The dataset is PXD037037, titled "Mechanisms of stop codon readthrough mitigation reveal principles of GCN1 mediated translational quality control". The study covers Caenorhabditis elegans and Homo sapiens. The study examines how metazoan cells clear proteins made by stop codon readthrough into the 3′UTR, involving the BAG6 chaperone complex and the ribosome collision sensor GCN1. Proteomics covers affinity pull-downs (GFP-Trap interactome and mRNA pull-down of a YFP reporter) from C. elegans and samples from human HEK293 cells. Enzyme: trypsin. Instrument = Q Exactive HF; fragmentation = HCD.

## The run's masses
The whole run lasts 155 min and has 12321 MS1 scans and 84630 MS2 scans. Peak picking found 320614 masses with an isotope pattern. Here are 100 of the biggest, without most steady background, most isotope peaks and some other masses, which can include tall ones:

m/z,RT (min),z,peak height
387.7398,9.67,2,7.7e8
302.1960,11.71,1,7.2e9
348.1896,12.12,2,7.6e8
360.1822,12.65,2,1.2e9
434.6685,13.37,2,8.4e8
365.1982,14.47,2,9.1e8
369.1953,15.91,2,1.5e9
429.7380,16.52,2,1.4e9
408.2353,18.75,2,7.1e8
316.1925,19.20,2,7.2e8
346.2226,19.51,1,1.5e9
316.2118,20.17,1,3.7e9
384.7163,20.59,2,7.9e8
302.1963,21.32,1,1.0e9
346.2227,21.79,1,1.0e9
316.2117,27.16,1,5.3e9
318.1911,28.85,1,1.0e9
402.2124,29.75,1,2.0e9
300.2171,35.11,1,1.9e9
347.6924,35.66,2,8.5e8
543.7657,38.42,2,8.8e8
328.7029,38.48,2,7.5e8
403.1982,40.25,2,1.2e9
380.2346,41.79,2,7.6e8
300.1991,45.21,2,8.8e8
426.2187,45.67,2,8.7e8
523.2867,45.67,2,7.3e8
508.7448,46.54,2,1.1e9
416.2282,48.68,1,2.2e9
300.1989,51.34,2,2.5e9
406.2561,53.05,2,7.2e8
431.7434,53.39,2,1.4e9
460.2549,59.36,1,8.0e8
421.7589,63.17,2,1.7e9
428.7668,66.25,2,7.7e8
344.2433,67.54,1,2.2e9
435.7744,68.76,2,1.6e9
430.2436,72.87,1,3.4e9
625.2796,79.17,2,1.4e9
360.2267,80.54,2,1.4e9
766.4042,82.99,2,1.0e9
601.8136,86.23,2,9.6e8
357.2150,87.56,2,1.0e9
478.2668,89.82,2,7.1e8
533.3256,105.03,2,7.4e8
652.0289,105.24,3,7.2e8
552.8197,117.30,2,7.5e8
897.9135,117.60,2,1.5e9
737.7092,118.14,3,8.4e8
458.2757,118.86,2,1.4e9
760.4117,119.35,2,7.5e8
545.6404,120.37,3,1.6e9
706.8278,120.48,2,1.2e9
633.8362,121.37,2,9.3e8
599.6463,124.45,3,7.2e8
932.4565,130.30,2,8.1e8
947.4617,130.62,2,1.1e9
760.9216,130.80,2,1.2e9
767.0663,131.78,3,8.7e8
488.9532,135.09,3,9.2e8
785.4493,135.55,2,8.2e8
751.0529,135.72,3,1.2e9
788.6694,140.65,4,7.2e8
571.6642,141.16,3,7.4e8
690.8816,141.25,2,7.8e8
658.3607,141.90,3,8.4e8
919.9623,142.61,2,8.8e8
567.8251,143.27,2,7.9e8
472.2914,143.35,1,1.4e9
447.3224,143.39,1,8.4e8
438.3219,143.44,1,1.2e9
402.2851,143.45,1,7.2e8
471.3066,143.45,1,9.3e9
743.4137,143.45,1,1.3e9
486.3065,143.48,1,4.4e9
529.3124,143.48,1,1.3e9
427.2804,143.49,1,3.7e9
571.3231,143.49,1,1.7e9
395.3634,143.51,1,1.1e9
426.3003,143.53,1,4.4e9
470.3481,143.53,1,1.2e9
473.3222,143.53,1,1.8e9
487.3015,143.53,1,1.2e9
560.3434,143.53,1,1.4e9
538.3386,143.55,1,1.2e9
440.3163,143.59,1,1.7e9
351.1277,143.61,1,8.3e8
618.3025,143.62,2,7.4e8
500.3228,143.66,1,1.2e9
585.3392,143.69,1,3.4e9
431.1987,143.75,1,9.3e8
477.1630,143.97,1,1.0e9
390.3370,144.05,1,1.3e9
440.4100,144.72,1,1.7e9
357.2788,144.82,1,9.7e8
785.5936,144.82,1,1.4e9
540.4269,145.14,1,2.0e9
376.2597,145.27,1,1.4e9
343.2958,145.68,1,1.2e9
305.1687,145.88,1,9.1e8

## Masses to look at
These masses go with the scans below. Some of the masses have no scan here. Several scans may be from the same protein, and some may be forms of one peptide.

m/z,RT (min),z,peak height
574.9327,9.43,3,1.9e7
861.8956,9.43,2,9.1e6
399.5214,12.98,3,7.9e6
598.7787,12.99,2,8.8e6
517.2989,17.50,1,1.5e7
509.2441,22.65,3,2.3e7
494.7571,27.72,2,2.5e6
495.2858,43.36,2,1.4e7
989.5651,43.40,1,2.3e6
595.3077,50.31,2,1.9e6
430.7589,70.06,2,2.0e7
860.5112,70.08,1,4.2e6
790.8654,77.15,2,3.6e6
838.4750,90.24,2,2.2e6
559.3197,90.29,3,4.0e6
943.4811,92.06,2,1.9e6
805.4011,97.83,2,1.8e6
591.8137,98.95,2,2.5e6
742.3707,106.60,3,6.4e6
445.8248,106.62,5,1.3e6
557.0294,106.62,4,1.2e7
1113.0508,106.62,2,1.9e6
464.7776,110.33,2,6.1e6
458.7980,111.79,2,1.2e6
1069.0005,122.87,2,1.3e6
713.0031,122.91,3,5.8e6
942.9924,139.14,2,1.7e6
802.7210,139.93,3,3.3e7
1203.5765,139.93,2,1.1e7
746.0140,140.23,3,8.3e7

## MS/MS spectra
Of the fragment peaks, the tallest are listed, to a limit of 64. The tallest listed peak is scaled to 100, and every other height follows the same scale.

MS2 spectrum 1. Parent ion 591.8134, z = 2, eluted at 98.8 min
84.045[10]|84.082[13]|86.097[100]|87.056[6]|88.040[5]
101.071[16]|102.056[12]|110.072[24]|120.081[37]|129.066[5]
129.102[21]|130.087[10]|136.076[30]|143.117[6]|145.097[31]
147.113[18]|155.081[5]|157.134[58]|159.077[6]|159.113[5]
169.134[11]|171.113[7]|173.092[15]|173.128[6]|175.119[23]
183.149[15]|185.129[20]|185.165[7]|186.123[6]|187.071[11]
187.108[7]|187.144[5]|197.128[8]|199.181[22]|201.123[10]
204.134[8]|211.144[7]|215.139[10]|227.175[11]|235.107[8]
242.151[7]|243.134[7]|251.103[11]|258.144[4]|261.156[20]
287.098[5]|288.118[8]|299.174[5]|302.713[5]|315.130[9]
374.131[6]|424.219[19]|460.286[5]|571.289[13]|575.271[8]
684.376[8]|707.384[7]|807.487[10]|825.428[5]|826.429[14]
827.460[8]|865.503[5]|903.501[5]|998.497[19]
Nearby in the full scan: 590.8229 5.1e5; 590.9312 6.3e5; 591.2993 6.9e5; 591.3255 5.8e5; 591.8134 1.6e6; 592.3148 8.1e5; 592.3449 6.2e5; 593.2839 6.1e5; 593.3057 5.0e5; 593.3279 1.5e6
Fragment assignments:
147.113,y1
204.134,y2
261.156,y3
424.219,y4
571.289,y5
684.376,y6
998.497,y9
185.129,b2
242.151,b3
129.102,y1-H2O
130.087,y1-NH3
186.123,y2-H2O
187.108,y2-NH3
157.134,a2
143.117,internal-LG-CO
159.077,internal-GE-CO
171.113,internal-LG
187.071,internal-GE
315.130,internal-GEQ
84.045,imm. E-H2O
84.082,imm. K-NH3
86.097,imm. L/I
101.071,imm. Q
102.056,imm. E
120.081,imm. F
136.076,imm. Y
Proposed peptides:
#1 ALGEQLFYGGK (high)
From: Probable elongation factor 1-beta/1-delta 2 (eef-1B.2, Q9U2H9)

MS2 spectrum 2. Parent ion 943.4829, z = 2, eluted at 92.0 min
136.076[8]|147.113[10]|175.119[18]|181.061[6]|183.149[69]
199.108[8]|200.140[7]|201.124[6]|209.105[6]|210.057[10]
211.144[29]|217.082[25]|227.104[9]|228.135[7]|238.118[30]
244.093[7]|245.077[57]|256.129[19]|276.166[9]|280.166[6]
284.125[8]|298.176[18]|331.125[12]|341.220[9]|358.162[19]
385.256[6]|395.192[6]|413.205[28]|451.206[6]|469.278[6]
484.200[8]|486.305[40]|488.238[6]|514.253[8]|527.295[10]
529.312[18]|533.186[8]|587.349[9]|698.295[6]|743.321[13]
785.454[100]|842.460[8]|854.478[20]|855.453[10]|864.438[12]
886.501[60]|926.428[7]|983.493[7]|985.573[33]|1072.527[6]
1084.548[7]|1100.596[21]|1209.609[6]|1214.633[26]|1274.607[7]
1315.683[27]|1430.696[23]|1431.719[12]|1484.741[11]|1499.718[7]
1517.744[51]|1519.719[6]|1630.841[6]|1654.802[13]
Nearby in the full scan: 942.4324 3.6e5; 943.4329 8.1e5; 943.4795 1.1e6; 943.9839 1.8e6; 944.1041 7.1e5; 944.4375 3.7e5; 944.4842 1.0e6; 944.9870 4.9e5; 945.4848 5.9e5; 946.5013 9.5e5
Fragment assignments:
175.119,y1
276.166,y2
486.305,y4
587.349,y5
785.454,y7
886.501,y8
985.573,y9
1100.596,y10
1214.633,y11
1315.683,y12
1430.696,y13
1517.744,y14
1630.841,y15
864.438,y16 2+
256.129,b3
469.278,y4-NH3
1499.718,y14-H2O
855.453,y16-H2O 2+
238.118,b3-H2O
228.135,a3
183.149,internal-PI-CO
199.108,internal-TP
201.124,internal-IS
211.144,internal-PI
217.082,internal-DT
280.166,internal-PIS-H2O
298.176,internal-PIS
331.125,internal-DTN
413.205,internal-PISD
514.253,internal-PISDT
Proposed peptides:
#1 GTPISDTNDVTPTTPITR (high)
From: Inosine-5'-monophosphate dehydrogenase (T22D1.3, Q9GZH3)

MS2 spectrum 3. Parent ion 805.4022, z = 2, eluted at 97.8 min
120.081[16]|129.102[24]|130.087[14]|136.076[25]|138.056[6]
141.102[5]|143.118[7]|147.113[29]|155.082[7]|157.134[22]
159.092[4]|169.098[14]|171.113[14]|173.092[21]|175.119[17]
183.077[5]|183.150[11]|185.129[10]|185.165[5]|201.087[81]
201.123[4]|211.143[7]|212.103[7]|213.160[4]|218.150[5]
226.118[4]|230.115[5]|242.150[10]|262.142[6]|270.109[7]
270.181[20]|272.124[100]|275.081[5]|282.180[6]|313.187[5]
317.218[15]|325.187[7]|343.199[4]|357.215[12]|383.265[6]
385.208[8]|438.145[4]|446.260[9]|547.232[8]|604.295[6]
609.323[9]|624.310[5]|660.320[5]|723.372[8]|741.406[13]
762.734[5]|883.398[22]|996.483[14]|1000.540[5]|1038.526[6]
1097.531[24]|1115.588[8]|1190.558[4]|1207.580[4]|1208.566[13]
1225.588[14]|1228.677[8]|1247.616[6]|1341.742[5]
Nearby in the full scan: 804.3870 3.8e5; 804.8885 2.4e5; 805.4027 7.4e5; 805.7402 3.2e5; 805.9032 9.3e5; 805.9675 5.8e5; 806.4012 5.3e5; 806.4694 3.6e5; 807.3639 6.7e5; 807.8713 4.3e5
Fragment assignments:
147.113,y1
317.218,y3
446.260,y4
609.323,y5
723.372,y6
883.398,y7
996.483,y8
1097.531,y9
1225.588,y10
201.087,b2
272.124,b3
385.208,b4
129.102,y1-H2O
130.087,y1-NH3
1207.580,y10-H2O
1208.566,y10-NH3
604.295,y10-H2O 2+
183.077,b2-H2O
173.092,a2
357.215,a4
143.118,internal-GI-CO
157.134,internal-AI-CO
171.113,internal-GI
185.129,internal-AI
212.103,internal-QT-H2O
230.115,internal-QT
242.150,internal-IQ
275.081,internal-C(cam)N
313.187,internal-AIQ
325.187,internal-IQT-H2O
343.199,internal-IQT
438.145,internal-C(cam)NY
136.076,imm. Y
Proposed peptides:
#1 AEAIQTIC(cam)NYEGIK (high)
From: NOmpA Homolog (Drosophila nompA: no mechanoreceptor potential A) (noah-1, Q8T3B7)

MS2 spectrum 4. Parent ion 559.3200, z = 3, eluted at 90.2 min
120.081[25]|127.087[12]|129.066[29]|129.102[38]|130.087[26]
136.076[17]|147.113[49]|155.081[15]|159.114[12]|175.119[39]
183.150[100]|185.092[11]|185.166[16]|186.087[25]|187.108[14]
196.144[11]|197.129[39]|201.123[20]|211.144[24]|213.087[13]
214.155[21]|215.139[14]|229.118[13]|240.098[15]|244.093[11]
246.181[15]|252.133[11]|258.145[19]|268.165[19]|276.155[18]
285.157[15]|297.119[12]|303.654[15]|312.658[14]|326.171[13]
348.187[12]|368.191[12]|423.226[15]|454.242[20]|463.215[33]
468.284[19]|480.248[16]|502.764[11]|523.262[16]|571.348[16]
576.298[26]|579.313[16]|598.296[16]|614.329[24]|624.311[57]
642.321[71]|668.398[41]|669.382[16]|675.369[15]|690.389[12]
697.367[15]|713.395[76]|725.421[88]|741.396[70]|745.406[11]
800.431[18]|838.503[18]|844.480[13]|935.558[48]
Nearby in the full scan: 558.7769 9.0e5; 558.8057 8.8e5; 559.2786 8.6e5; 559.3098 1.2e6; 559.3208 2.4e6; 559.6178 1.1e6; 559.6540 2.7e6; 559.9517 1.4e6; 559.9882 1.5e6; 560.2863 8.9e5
Fragment assignments:
147.113,y1
246.181,y2
571.348,y5
668.398,y6
725.421,y7
838.503,y8
935.558,y9
468.284,y9 2+
454.242,b4
642.321,b6
741.396,b7
129.102,y1-H2O
130.087,y1-NH3
523.262,b5-H2O
624.311,b6-H2O
312.658,b6-H2O 2+
614.329,a6
713.395,a7
252.133,internal-GPP
268.165,internal-PIG
326.171,internal-PVE
423.226,internal-PPVE
Proposed peptides:
#1 RAPESTVPIGPPVEVK (high)
From: NOmpA Homolog (Drosophila nompA: no mechanoreceptor potential A) (noah-1, Q8T3B7)

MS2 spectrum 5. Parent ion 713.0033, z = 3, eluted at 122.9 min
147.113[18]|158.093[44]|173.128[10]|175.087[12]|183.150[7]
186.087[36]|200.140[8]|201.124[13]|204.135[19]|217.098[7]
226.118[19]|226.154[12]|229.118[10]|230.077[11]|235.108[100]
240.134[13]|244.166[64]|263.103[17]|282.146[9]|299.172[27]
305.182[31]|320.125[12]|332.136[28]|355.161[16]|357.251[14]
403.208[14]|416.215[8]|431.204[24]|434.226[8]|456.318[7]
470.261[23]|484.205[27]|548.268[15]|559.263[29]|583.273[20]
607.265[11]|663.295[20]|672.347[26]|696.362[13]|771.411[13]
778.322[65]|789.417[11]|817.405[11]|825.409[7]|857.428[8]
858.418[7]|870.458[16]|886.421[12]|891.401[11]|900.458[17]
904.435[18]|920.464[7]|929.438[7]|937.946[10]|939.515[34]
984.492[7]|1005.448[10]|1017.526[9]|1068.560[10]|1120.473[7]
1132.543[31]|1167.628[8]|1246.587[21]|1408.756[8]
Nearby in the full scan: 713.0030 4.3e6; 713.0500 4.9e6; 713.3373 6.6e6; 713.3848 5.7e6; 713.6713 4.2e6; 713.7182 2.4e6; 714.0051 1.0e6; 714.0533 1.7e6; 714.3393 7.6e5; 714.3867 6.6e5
Fragment assignments:
147.113,y1
204.135,y2
305.182,y3
434.226,y4
548.268,y5
663.295,y6
778.322,y7
891.401,y8
1005.448,y9
1120.473,y10
937.946,y17 2+
263.103,b2
320.125,b3
607.265,b5
817.405,b7
904.435,b8
1017.526,b9
1132.543,b10
1246.587,b11
416.215,y4-H2O
929.438,y17-NH3 2+
886.421,b8-H2O
235.108,a2
173.128,internal-IS-CO
201.124,internal-IS
229.118,internal-LD
230.077,internal-DN
Proposed peptides:
#1 DFGMRPISLDNIDDNETGK (high)
From: NOmpA Homolog (Drosophila nompA: no mechanoreceptor potential A) (noah-1, Q8T3B7)

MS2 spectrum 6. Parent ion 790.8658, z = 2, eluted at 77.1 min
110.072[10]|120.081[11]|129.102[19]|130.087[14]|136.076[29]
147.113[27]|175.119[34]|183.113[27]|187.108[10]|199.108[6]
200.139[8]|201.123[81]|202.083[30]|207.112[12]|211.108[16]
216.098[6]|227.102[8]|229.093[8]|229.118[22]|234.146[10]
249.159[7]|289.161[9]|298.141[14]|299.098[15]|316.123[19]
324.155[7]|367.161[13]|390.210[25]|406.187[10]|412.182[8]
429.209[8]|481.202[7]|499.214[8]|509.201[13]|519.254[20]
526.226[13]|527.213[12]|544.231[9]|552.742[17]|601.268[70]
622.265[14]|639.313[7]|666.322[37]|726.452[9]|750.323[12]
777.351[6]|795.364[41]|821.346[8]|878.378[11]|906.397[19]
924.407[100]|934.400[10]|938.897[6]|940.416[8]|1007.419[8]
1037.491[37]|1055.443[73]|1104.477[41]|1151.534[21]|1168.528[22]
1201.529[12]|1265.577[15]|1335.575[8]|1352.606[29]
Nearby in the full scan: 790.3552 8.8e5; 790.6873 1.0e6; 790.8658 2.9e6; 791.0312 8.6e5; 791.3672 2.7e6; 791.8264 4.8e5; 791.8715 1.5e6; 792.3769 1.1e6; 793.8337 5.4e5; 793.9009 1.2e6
Fragment assignments:
175.119,y1
289.161,y2
390.210,y3
519.254,y4
666.322,y5
795.364,y6
924.407,y7
1037.491,y8
1151.534,y9
1265.577,y10
1352.606,y11
229.118,b2
544.231,b5
777.351,y6-H2O
906.397,y7-H2O
1335.575,y11-NH3
211.108,b2-H2O
298.141,b3-H2O
412.182,b4-H2O
526.226,b5-H2O
527.213,b5-NH3
639.313,b6-H2O
201.123,a2
187.108,internal-VS
202.083,internal-SN
216.098,internal-TN
229.093,internal-NN
316.123,internal-SNN
429.209,internal-SNNI
120.081,imm. F
Proposed peptides:
#1 EVSNNIEEFETNR (high)
From: NOmpA Homolog (Drosophila nompA: no mechanoreceptor potential A) (noah-1, Q8T3B7)

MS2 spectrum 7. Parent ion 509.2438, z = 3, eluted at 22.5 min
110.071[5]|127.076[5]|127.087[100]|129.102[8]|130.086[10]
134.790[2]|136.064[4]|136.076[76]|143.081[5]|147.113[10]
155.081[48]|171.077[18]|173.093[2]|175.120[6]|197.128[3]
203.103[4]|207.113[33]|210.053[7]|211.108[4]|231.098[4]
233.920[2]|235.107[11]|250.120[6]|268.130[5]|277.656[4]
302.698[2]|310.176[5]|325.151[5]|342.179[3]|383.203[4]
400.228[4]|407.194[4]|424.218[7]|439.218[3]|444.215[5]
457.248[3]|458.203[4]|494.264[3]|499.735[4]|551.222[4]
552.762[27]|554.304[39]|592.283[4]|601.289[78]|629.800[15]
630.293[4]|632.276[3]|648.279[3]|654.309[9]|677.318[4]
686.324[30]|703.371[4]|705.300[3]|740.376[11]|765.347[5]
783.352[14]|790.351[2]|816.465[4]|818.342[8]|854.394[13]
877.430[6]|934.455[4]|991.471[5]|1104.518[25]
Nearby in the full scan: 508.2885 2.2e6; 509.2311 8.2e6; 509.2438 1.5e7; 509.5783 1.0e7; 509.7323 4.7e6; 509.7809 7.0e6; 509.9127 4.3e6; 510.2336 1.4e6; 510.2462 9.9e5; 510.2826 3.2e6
Fragment assignments: none
Proposed peptides: no peptide assigned

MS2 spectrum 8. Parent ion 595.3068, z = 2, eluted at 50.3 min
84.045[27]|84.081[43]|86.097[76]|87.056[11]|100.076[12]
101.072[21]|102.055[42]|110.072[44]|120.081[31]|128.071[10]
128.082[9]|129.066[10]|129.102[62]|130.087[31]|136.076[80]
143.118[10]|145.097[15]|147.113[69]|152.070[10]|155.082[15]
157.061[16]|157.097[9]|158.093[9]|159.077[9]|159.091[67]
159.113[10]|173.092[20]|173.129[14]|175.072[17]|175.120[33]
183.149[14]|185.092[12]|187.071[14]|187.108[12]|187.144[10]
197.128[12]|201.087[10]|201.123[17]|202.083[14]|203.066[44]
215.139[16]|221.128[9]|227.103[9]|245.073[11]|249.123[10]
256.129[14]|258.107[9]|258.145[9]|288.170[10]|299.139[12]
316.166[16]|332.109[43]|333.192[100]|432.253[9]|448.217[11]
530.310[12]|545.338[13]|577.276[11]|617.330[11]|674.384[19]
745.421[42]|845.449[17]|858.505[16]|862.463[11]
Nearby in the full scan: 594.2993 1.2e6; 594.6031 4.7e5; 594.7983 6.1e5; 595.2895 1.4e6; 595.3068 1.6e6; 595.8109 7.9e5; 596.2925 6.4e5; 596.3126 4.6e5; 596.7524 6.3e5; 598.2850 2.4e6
Fragment assignments:
147.113,y1
432.253,y3
545.338,y4
674.384,y5
745.421,y6
858.505,y7
203.066,b2
332.109,b3
129.102,y1-H2O
130.087,y1-NH3
175.072,a2
84.045,imm. E-H2O
84.081,imm. K-NH3
86.097,imm. L/I
102.055,imm. E
Proposed peptides:
#1 SDELAEIERK (high)
From: Myosin motor domain-containing protein (hum-8, U4PBY2)

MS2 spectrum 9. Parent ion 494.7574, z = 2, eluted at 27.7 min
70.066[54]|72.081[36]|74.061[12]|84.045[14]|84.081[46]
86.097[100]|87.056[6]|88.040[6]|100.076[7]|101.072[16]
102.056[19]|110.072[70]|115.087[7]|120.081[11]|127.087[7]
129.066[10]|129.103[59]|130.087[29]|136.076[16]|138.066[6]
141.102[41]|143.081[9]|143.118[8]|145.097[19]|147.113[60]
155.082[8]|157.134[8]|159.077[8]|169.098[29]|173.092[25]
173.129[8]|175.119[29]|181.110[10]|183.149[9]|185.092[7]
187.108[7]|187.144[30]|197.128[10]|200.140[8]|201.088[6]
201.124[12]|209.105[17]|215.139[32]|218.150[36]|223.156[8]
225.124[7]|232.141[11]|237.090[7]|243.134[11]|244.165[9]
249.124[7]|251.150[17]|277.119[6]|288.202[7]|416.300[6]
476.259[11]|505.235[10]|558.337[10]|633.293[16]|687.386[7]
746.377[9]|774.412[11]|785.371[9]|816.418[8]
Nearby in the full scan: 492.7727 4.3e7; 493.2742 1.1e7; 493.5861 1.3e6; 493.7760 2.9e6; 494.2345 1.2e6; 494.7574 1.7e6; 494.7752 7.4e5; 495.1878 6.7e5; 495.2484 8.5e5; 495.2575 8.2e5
Fragment assignments:
175.119,y1
558.337,y6
687.386,y7
816.418,y8
173.092,b2
155.082,b2-H2O
74.061,a1
145.097,a2
84.045,imm. E-H2O
86.097,imm. L/I
102.056,imm. E
Proposed peptides:
#1 TAEEAGIAAR (fairly high)
From: SET domain-containing protein 14 (set-14, Q09415)

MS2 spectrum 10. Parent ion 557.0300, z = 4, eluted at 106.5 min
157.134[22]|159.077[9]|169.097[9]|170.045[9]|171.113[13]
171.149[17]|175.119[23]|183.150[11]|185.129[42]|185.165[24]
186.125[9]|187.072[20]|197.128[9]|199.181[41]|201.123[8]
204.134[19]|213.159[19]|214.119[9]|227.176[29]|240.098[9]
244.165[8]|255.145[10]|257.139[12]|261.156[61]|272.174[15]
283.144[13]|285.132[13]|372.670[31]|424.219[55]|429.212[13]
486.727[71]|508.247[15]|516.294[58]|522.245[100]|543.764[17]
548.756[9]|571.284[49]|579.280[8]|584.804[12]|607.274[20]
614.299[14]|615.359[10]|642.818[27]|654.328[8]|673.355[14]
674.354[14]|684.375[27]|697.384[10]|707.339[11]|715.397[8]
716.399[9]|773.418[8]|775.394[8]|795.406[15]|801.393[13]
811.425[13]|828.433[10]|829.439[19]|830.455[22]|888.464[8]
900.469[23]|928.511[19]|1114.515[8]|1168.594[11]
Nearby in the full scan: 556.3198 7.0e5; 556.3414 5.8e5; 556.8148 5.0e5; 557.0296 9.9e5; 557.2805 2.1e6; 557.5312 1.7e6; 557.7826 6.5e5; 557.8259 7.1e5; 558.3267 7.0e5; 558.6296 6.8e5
Against scan 1, the neutral mass is about 1042.48 Da heavier. Recurring here: scan 1's y2, y3, y4, y5 and y6.
Fragment assignments:
204.134,y2
261.156,y3
424.219,y4
571.284,y5
684.375,y6
285.132,b2
607.274,b5
372.670,b6 2+
429.212,b7 2+
486.727,b8 2+
522.245,b9 2+
1114.515,b10
614.299,b11 2+
642.818,b12 2+
707.339,b13 2+
186.125,y2-H2O
795.406,y7-NH3
801.393,y15-NH3 2+
548.756,b10-H2O 2+
257.139,a2
579.280,a5
157.134,internal-AL-CO
159.077,internal-DA-CO
171.113,internal-LG
185.129,internal-AL
187.072,internal-DA
Proposed peptides:
#1 HFNAHHLDAALGEQLFYGGK (high)
From: Probable elongation factor 1-beta/1-delta 2 (eef-1B.2, Q9U2H9)

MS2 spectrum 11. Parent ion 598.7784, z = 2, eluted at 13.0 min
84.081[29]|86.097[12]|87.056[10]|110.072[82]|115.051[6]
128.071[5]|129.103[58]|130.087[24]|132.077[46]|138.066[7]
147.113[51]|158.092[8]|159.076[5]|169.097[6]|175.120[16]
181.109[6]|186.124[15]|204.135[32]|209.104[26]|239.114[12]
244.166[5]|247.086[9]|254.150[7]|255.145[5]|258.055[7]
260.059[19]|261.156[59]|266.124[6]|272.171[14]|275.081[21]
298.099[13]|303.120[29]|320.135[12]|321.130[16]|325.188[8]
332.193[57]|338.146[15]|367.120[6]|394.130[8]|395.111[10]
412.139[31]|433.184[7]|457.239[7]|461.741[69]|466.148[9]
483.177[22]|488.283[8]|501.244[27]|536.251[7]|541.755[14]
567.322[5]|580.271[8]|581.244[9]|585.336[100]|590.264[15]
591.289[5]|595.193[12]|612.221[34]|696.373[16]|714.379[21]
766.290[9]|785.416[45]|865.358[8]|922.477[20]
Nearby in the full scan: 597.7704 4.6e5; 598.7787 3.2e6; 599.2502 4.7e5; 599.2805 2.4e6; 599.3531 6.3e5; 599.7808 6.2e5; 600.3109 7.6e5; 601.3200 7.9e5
Fragment assignments:
147.113,y1
204.135,y2
261.156,y3
332.193,y4
488.283,y6
585.336,y7
714.379,y8
785.416,y9
922.477,y10
461.741,y10 2+
541.755,y11 2+
275.081,b2
412.139,b3
483.177,b4
612.221,b5
766.290,b7
865.358,b8
433.184,b8 2+
129.103,y1-H2O
130.087,y1-NH3
186.124,y2-H2O
696.373,y8-H2O
258.055,b2-NH3
394.130,b3-H2O
395.111,b3-NH3
466.148,b4-NH3
595.193,b5-NH3
87.056,a1
247.086,a2
590.264,prec-NH3 2+
115.051,internal-GG
181.109,internal-HA-CO
209.104,internal-HA
254.150,internal-PGV
298.099,internal-C(cam)H
320.135,internal-HAE-H2O
325.188,internal-PGVA
338.146,internal-HAE
84.081,imm. K-NH3
110.072,imm. H
Proposed peptides:
#1 NC(cam)HAEPGVAGGK (high)
From: NOmpA Homolog (Drosophila nompA: no mechanoreceptor potential A) (noah-1, Q8T3B7)

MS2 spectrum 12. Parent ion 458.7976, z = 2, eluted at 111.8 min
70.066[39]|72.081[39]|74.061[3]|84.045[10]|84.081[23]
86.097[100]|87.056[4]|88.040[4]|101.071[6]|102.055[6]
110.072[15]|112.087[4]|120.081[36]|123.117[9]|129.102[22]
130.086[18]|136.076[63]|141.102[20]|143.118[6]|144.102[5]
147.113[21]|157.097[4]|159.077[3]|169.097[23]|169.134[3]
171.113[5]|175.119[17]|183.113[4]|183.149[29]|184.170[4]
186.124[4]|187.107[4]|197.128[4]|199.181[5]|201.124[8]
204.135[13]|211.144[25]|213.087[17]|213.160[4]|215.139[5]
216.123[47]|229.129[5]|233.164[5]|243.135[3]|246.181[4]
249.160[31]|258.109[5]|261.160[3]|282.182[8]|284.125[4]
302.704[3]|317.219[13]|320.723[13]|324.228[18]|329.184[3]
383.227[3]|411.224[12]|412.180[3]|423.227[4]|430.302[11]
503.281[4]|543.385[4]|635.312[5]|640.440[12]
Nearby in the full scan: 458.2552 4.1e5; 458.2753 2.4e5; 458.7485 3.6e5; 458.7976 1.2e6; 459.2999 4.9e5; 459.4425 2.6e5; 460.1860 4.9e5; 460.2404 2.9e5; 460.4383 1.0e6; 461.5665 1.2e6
Fragment assignments:
147.113,y1
204.135,y2
317.219,y3
430.302,y4
543.385,y5
640.440,y6
320.723,y6 2+
129.102,y1-H2O
130.086,y1-NH3
186.124,y2-H2O
187.107,y2-NH3
249.160,a2
324.228,internal-PII
70.066,imm. P
84.081,imm. K-NH3
86.097,imm. L/I
136.076,imm. Y
Proposed peptides:
#1 LYPIILGK (fairly high)
From: Hemicentin (him-4, G5EG33)

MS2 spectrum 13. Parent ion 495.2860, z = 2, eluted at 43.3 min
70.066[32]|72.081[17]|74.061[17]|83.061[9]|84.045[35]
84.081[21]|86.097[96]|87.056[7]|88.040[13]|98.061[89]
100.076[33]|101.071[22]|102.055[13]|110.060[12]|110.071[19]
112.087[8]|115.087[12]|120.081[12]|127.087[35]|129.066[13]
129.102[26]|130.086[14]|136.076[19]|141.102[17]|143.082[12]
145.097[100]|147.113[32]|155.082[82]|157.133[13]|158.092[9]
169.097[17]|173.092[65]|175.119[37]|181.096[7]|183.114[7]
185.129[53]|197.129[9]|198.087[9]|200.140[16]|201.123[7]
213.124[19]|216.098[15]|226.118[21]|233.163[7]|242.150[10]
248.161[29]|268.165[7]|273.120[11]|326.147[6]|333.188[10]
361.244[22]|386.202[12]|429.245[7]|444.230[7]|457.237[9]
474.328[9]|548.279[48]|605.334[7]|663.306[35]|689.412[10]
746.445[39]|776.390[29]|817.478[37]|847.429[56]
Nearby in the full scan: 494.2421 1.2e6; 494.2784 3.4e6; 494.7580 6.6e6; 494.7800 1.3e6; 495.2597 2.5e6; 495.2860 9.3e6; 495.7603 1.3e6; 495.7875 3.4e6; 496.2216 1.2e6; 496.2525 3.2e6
Fragment assignments:
147.113,y1
248.161,y2
361.244,y3
474.328,y4
746.445,y7
817.478,y8
173.092,b2
129.102,y1-H2O
130.086,y1-NH3
155.082,b2-H2O
226.118,b3-H2O
145.097,a2
198.087,internal-AGS-H2O
216.098,internal-AGS
273.120,internal-GSQ
386.202,internal-GSQL
74.061,imm. T
84.045,imm. Q-NH3
84.081,imm. K-NH3
86.097,imm. L/I
101.071,imm. Q
Proposed peptides:
#1 ATAGSQLLTK (high)
From: NOmpA Homolog (Drosophila nompA: no mechanoreceptor potential A) (noah-1, Q8T3B7)

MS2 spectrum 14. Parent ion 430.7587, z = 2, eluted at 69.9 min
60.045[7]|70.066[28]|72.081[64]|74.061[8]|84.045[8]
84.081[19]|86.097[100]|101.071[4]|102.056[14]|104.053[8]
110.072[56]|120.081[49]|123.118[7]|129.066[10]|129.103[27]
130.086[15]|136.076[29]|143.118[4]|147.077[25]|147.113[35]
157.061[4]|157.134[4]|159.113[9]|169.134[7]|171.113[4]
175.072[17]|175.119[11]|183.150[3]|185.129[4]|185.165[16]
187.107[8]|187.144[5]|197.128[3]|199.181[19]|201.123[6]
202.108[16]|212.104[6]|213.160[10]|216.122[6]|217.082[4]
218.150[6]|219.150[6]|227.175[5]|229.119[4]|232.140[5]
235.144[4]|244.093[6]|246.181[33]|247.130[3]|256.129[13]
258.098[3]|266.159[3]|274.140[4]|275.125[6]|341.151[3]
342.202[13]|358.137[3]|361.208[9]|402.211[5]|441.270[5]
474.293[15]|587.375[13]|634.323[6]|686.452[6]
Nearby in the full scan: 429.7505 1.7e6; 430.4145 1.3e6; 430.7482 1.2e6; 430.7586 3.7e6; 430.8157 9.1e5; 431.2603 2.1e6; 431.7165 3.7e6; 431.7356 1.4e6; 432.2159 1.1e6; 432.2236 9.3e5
Fragment assignments:
147.113,y1
246.181,y2
361.208,y3
474.293,y4
587.375,y5
686.452,y6
175.072,b2
274.140,b3
129.103,y1-H2O
130.086,y1-NH3
157.061,b2-H2O
256.129,b3-H2O
60.045,a1
147.077,a2
159.113,internal-SV-CO
185.165,internal-VI-CO
187.107,internal-SV
199.181,internal-IL-CO
201.123,internal-LD-CO
213.160,internal-VI
227.175,internal-IL
229.119,internal-LD
342.202,internal-ILD
441.270,internal-VILD
72.081,imm. V
84.081,imm. K-NH3
86.097,imm. L/I
Proposed peptides:
#1 SSVILDVK (high)
From: Probable elongation factor 1-beta/1-delta 2 (eef-1B.2, Q9U2H9) (or a close relative)

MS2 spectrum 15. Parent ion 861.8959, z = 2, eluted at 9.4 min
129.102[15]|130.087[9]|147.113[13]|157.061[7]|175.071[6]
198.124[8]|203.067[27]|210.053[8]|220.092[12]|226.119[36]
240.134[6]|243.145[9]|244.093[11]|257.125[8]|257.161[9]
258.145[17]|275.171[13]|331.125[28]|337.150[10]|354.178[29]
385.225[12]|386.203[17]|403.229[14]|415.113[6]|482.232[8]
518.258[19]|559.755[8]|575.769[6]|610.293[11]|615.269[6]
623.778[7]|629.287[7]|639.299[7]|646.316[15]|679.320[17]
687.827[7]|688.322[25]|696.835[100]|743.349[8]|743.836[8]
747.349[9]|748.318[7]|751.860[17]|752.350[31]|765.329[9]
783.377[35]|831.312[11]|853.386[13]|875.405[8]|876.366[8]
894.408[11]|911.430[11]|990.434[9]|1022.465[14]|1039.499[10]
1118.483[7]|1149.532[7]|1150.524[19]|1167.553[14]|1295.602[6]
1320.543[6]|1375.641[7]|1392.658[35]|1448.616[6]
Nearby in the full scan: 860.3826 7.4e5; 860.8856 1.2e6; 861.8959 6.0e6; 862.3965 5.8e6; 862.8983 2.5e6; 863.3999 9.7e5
Fragment assignments:
147.113,y1
275.171,y2
403.229,y3
518.258,y4
646.316,y5
783.377,y6
911.430,y7
1039.499,y8
1167.553,y9
1295.602,y10
1392.658,y11
696.835,y11 2+
203.067,b2
331.125,b3
1320.543,b11
1448.616,b12
129.102,y1-H2O
130.087,y1-NH3
257.161,y2-H2O
258.145,y2-NH3
386.203,y3-NH3
629.287,y5-NH3
894.408,y7-NH3
1022.465,y8-NH3
1149.532,y9-H2O
1150.524,y9-NH3
575.769,y9-NH3 2+
639.299,y10-H2O 2+
1375.641,y11-NH3
687.827,y11-H2O 2+
688.322,y11-NH3 2+
751.860,y12-H2O 2+
752.350,y12-NH3 2+
175.071,a2
853.386,prec-NH3 2+
198.124,internal-QP-CO
226.119,internal-QP
244.093,internal-DQ
257.125,internal-QQ
354.178,internal-QPQ
482.232,internal-QPQQ
610.293,internal-PQQQQ
747.349,internal-PQQQQH
Proposed peptides:
#1 SDQPQQQQHQDQQK (high)
From: Secreted protein (CELE_Y39B6A.5, Q9NET2)

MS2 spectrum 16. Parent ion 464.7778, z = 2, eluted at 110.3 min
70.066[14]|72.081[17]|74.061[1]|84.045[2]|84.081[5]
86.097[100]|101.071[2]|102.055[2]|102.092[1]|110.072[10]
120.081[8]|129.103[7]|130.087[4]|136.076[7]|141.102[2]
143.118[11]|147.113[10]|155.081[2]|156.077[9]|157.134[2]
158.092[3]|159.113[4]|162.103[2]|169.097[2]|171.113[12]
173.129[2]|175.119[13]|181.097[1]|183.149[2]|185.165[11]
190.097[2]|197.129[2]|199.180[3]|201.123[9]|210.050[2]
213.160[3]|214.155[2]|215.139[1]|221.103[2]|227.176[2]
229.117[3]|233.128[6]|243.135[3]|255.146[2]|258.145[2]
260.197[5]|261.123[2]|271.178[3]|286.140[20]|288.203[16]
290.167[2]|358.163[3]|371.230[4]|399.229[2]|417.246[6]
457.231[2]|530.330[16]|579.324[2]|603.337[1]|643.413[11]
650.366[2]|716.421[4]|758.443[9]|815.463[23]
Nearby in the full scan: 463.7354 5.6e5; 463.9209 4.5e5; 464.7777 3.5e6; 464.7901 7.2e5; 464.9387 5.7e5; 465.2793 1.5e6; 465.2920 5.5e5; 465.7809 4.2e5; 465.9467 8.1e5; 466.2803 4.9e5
Fragment assignments:
175.119,y1
288.203,y2
417.246,y3
530.330,y4
643.413,y5
758.443,y6
815.463,y7
171.113,b2
286.140,b3
158.092,y1-NH3
271.178,y2-NH3
143.118,a2
258.145,a3
199.180,internal-IL-CO
201.123,internal-DI-CO
215.139,internal-LE-CO
227.176,internal-IL
229.117,internal-DI
243.135,internal-LE
84.045,imm. E-H2O
86.097,imm. L/I
102.055,imm. E
Proposed peptides:
#1 LGDILELR (high)
From: NOmpA Homolog (Drosophila nompA: no mechanoreceptor potential A) (noah-1, Q8T3B7)

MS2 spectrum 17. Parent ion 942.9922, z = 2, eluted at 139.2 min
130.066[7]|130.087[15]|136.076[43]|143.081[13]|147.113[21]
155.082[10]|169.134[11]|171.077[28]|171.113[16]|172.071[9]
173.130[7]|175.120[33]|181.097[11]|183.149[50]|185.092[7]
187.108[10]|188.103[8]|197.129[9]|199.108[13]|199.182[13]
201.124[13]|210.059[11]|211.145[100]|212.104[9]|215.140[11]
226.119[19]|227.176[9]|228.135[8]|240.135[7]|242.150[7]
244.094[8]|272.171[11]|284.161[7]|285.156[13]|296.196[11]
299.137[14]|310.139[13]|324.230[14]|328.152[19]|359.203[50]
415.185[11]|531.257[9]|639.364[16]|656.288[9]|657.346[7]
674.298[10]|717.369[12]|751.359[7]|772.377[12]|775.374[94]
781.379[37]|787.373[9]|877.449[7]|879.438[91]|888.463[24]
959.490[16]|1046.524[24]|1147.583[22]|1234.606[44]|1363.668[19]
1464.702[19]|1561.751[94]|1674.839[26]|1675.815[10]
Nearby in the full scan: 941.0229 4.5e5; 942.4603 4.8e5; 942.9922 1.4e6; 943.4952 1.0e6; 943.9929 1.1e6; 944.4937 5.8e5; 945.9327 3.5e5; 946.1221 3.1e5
Fragment assignments:
175.120,y1
272.171,y2
359.203,y3
531.257,y5
775.374,y7
888.463,y8
959.490,y9
1046.524,y10
1147.583,y11
1234.606,y12
1363.668,y13
1464.702,y14
1561.751,y15
781.379,y15 2+
1674.839,y16
211.145,b2
324.230,b3
772.377,y15-H2O 2+
877.449,y17-H2O 2+
183.149,a2
171.113,internal-PT-CO
181.097,internal-PT-H2O
185.092,internal-SP
199.108,internal-PT
310.139,internal-PTE-H2O
328.152,internal-PTE
415.185,internal-PTES
Proposed peptides:
#1 IPLPTESTSALPFGDSPR (high)
From: Ribonuclease 3 (drsh-1, O01326)

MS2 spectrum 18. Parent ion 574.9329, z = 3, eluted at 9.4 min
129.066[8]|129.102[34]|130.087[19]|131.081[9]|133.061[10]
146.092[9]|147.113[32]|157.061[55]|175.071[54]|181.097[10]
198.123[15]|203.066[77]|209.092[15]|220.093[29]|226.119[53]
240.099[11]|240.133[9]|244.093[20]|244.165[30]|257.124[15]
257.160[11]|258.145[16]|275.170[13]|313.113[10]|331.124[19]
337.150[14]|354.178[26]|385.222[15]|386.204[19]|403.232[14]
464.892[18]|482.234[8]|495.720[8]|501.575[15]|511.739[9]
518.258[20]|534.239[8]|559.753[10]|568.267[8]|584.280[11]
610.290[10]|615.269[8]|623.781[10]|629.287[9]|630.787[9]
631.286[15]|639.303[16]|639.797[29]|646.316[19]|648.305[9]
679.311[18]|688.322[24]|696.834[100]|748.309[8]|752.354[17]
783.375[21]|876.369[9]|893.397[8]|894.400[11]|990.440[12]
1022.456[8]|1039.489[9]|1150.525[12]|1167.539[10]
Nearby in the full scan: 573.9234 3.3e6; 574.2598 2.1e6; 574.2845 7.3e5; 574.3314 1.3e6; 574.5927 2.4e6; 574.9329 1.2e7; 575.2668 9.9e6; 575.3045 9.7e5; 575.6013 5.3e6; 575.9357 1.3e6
Same neutral mass as scan 15, in a different charge state and at about the same time. The peaks in common include that scan's y2, y3, y4, y5, y6, y8, y9 and y11 2+.
Fragment assignments:
147.113,y1
275.170,y2
403.232,y3
518.258,y4
646.316,y5
783.375,y6
1039.489,y8
1167.539,y9
584.280,y9 2+
648.305,y10 2+
696.834,y11 2+
464.892,y11 3+
203.066,b2
331.124,b3
129.102,y1-H2O
130.087,y1-NH3
257.160,y2-H2O
258.145,y2-NH3
385.222,y3-H2O
386.204,y3-NH3
629.287,y5-NH3
894.400,y7-NH3
1022.456,y8-NH3
511.739,y8-NH3 2+
1150.525,y9-NH3
639.303,y10-H2O 2+
639.797,y10-NH3 2+
688.322,y11-NH3 2+
752.354,y12-NH3 2+
313.113,b3-H2O
175.071,a2
198.123,internal-QP-CO
226.119,internal-QP
244.093,internal-DQ
257.124,internal-QQ
354.178,internal-QPQ
482.234,internal-QPQQ
610.290,internal-PQQQQ
Proposed peptides:
#1 SDQPQQQQHQDQQK (high)
From: Secreted protein (CELE_Y39B6A.5, Q9NET2)

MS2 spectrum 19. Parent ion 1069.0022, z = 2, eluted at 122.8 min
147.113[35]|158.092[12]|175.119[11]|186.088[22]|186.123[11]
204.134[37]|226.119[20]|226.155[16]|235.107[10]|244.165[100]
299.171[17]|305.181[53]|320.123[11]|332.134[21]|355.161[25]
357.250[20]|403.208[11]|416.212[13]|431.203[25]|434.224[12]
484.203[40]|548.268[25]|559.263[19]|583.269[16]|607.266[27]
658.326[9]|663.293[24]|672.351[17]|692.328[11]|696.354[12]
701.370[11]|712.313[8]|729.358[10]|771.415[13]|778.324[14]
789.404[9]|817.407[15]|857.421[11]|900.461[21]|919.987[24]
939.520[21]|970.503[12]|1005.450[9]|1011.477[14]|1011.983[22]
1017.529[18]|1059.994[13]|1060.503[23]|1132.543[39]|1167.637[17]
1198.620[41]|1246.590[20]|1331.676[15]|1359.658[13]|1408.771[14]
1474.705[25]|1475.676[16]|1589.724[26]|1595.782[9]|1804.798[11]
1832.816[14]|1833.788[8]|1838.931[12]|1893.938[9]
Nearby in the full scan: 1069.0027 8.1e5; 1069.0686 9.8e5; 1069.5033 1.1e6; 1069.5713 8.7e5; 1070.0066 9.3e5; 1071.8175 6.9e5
Same neutral mass as scan 5, in a different charge state and at about the same time. Shared peaks include scan 5's y1, y2, y3, y4, y5, y6, y7 and y9.
Fragment assignments:
147.113,y1
204.134,y2
305.181,y3
434.224,y4
548.268,y5
663.293,y6
778.324,y7
1005.450,y9
1011.477,y18 2+
320.123,b3
607.266,b5
817.407,b7
1017.529,b9
1132.543,b10
1246.590,b11
1359.658,b12
1474.705,b13
1589.724,b14
1832.816,b16
186.123,y2-H2O
416.212,y4-H2O
235.107,a2
789.404,a7
1331.676,a12
1059.994,prec-H2O 2+
1011.983,y18 2+ M+1
1060.503,prec-H2O 2+ M+1
Proposed peptides:
#1 DFGMRPISLDNIDDNETGK (high)
From: NOmpA Homolog (Drosophila nompA: no mechanoreceptor potential A) (noah-1, Q8T3B7)

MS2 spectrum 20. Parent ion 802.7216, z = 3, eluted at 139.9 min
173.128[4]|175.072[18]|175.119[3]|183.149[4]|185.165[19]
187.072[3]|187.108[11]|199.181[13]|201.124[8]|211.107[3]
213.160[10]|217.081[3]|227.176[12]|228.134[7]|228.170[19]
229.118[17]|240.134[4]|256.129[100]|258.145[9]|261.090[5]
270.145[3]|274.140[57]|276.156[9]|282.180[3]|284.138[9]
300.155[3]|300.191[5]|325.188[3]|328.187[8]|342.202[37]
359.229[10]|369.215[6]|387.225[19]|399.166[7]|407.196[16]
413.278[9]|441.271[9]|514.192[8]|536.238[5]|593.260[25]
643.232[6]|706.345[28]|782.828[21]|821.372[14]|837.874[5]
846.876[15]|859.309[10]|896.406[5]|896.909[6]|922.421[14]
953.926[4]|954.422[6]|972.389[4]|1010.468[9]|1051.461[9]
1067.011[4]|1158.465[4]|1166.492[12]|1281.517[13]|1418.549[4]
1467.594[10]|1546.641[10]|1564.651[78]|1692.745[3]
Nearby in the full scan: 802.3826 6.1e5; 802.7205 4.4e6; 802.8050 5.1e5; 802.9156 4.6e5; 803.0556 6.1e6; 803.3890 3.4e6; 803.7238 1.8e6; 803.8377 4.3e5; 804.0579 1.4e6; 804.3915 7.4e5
Against scan 14, the neutral mass is about 1545.64 Da heavier. Shared peaks include scan 14's b2 and b3. Moved by the same mass: that scan's y1 to 1692.745 (y14 here).
Fragment assignments:
276.156,y2
407.196,y3
536.238,y4
593.260,y5
706.345,y6
821.372,y7
922.421,y8
1051.461,y9
1166.492,y10
1281.517,y11
1467.594,y12
1564.651,y13
782.828,y13 2+
1692.745,y14
846.876,y14 2+
896.406,y15 2+
953.926,y16 2+
1010.468,y17 2+
1067.011,y18 2+
175.072,b2
274.140,b3
387.225,b4
258.145,y2-H2O
1546.641,y13-H2O
837.874,y14-H2O 2+
256.129,b3-H2O
369.215,b4-H2O
359.229,a4
185.165,internal-VI-CO
187.072,internal-GE
187.108,internal-SV
199.181,internal-IL-CO
201.124,internal-LD-CO
213.160,internal-VI
217.081,internal-TD
227.176,internal-IL
228.170,internal-VK
229.118,internal-LD
261.090,internal-EM
282.180,internal-SVI-H2O
284.138,internal-PW
300.155,internal-LGE
300.191,internal-SVI
328.187,internal-LDV
342.202,internal-ILD
399.166,internal-PWD
413.278,internal-SVIL
441.271,internal-VILD
514.192,internal-PWDD
643.232,internal-PWDDE
896.909,y15 2+ M+1
954.422,y16 2+ M+1
Proposed peptides:
#1 SSVILDVKPWDDETDLGEMEK (high)
From: Probable elongation factor 1-beta/1-delta 2 (eef-1B.2, Q9U2H9) (or a close relative)

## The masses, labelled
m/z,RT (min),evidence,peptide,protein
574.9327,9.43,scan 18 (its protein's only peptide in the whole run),SDQPQQQQHQDQQK,Secreted protein (Q9NET2) (rests on one peptide)
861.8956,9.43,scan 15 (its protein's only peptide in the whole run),SDQPQQQQHQDQQK,Secreted protein (Q9NET2) (rests on one peptide)
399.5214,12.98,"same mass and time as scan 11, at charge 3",NC(cam)HAEPGVAGGK,noah-1
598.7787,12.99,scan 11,NC(cam)HAEPGVAGGK,noah-1
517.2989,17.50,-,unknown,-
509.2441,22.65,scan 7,unknown,-
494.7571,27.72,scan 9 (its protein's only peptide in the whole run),TAEEAGIAAR,set-14 (rests on one peptide)
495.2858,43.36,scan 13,ATAGSQLLTK,noah-1
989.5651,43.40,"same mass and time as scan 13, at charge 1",ATAGSQLLTK,noah-1
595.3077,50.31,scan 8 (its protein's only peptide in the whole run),SDELAEIERK,hum-8 (rests on one peptide)
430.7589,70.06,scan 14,SSVILDVK,eef-1B.2 (or a close relative)
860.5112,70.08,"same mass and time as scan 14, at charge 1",SSVILDVK,eef-1B.2 (or a close relative)
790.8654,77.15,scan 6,EVSNNIEEFETNR,noah-1
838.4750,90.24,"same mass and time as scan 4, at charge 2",RAPESTVPIGPPVEVK,noah-1
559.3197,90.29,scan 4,RAPESTVPIGPPVEVK,noah-1
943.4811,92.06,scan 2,GTPISDTNDVTPTTPITR,T22D1.3
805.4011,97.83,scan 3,AEAIQTIC(cam)NYEGIK,noah-1
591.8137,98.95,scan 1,ALGEQLFYGGK,eef-1B.2
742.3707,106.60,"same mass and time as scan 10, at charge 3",HFNAHHLDAALGEQLFYGGK,eef-1B.2
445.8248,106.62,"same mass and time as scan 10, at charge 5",HFNAHHLDAALGEQLFYGGK,eef-1B.2
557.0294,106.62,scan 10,HFNAHHLDAALGEQLFYGGK,eef-1B.2
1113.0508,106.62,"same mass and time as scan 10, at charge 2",HFNAHHLDAALGEQLFYGGK,eef-1B.2
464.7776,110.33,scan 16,LGDILELR,noah-1
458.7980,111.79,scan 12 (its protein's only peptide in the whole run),LYPIILGK,him-4 (rests on one peptide)
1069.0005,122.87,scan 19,DFGMRPISLDNIDDNETGK,noah-1
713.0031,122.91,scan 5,DFGMRPISLDNIDDNETGK,noah-1
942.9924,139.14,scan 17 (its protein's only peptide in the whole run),IPLPTESTSALPFGDSPR,drsh-1 (rests on one peptide)
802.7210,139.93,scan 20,SSVILDVKPWDDETDLGEMEK,eef-1B.2 (or a close relative)
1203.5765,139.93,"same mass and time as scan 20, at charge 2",SSVILDVKPWDDETDLGEMEK,eef-1B.2 (or a close relative)
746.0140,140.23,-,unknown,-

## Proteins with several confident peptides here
- Scans 1, 10, 14 and 20: 4 peptides of Probable elongation factor 1-beta/1-delta 2 (eef-1B.2, Q9U2H9). These scans cover residues 12-31 and 177-197 of its 263 residues. 2 of the peptides could also come from a close relative.
- Scans 3, 4, 5, 6, 11, 13, 16 and 19: 7 peptides of NOmpA Homolog (Drosophila nompA: no mechanoreceptor potential A) (noah-1, Q8T3B7). These scans cover residues 86-95, 617-646, 687-705, 830-837, 853-864 and 949-961 of its 1052 residues.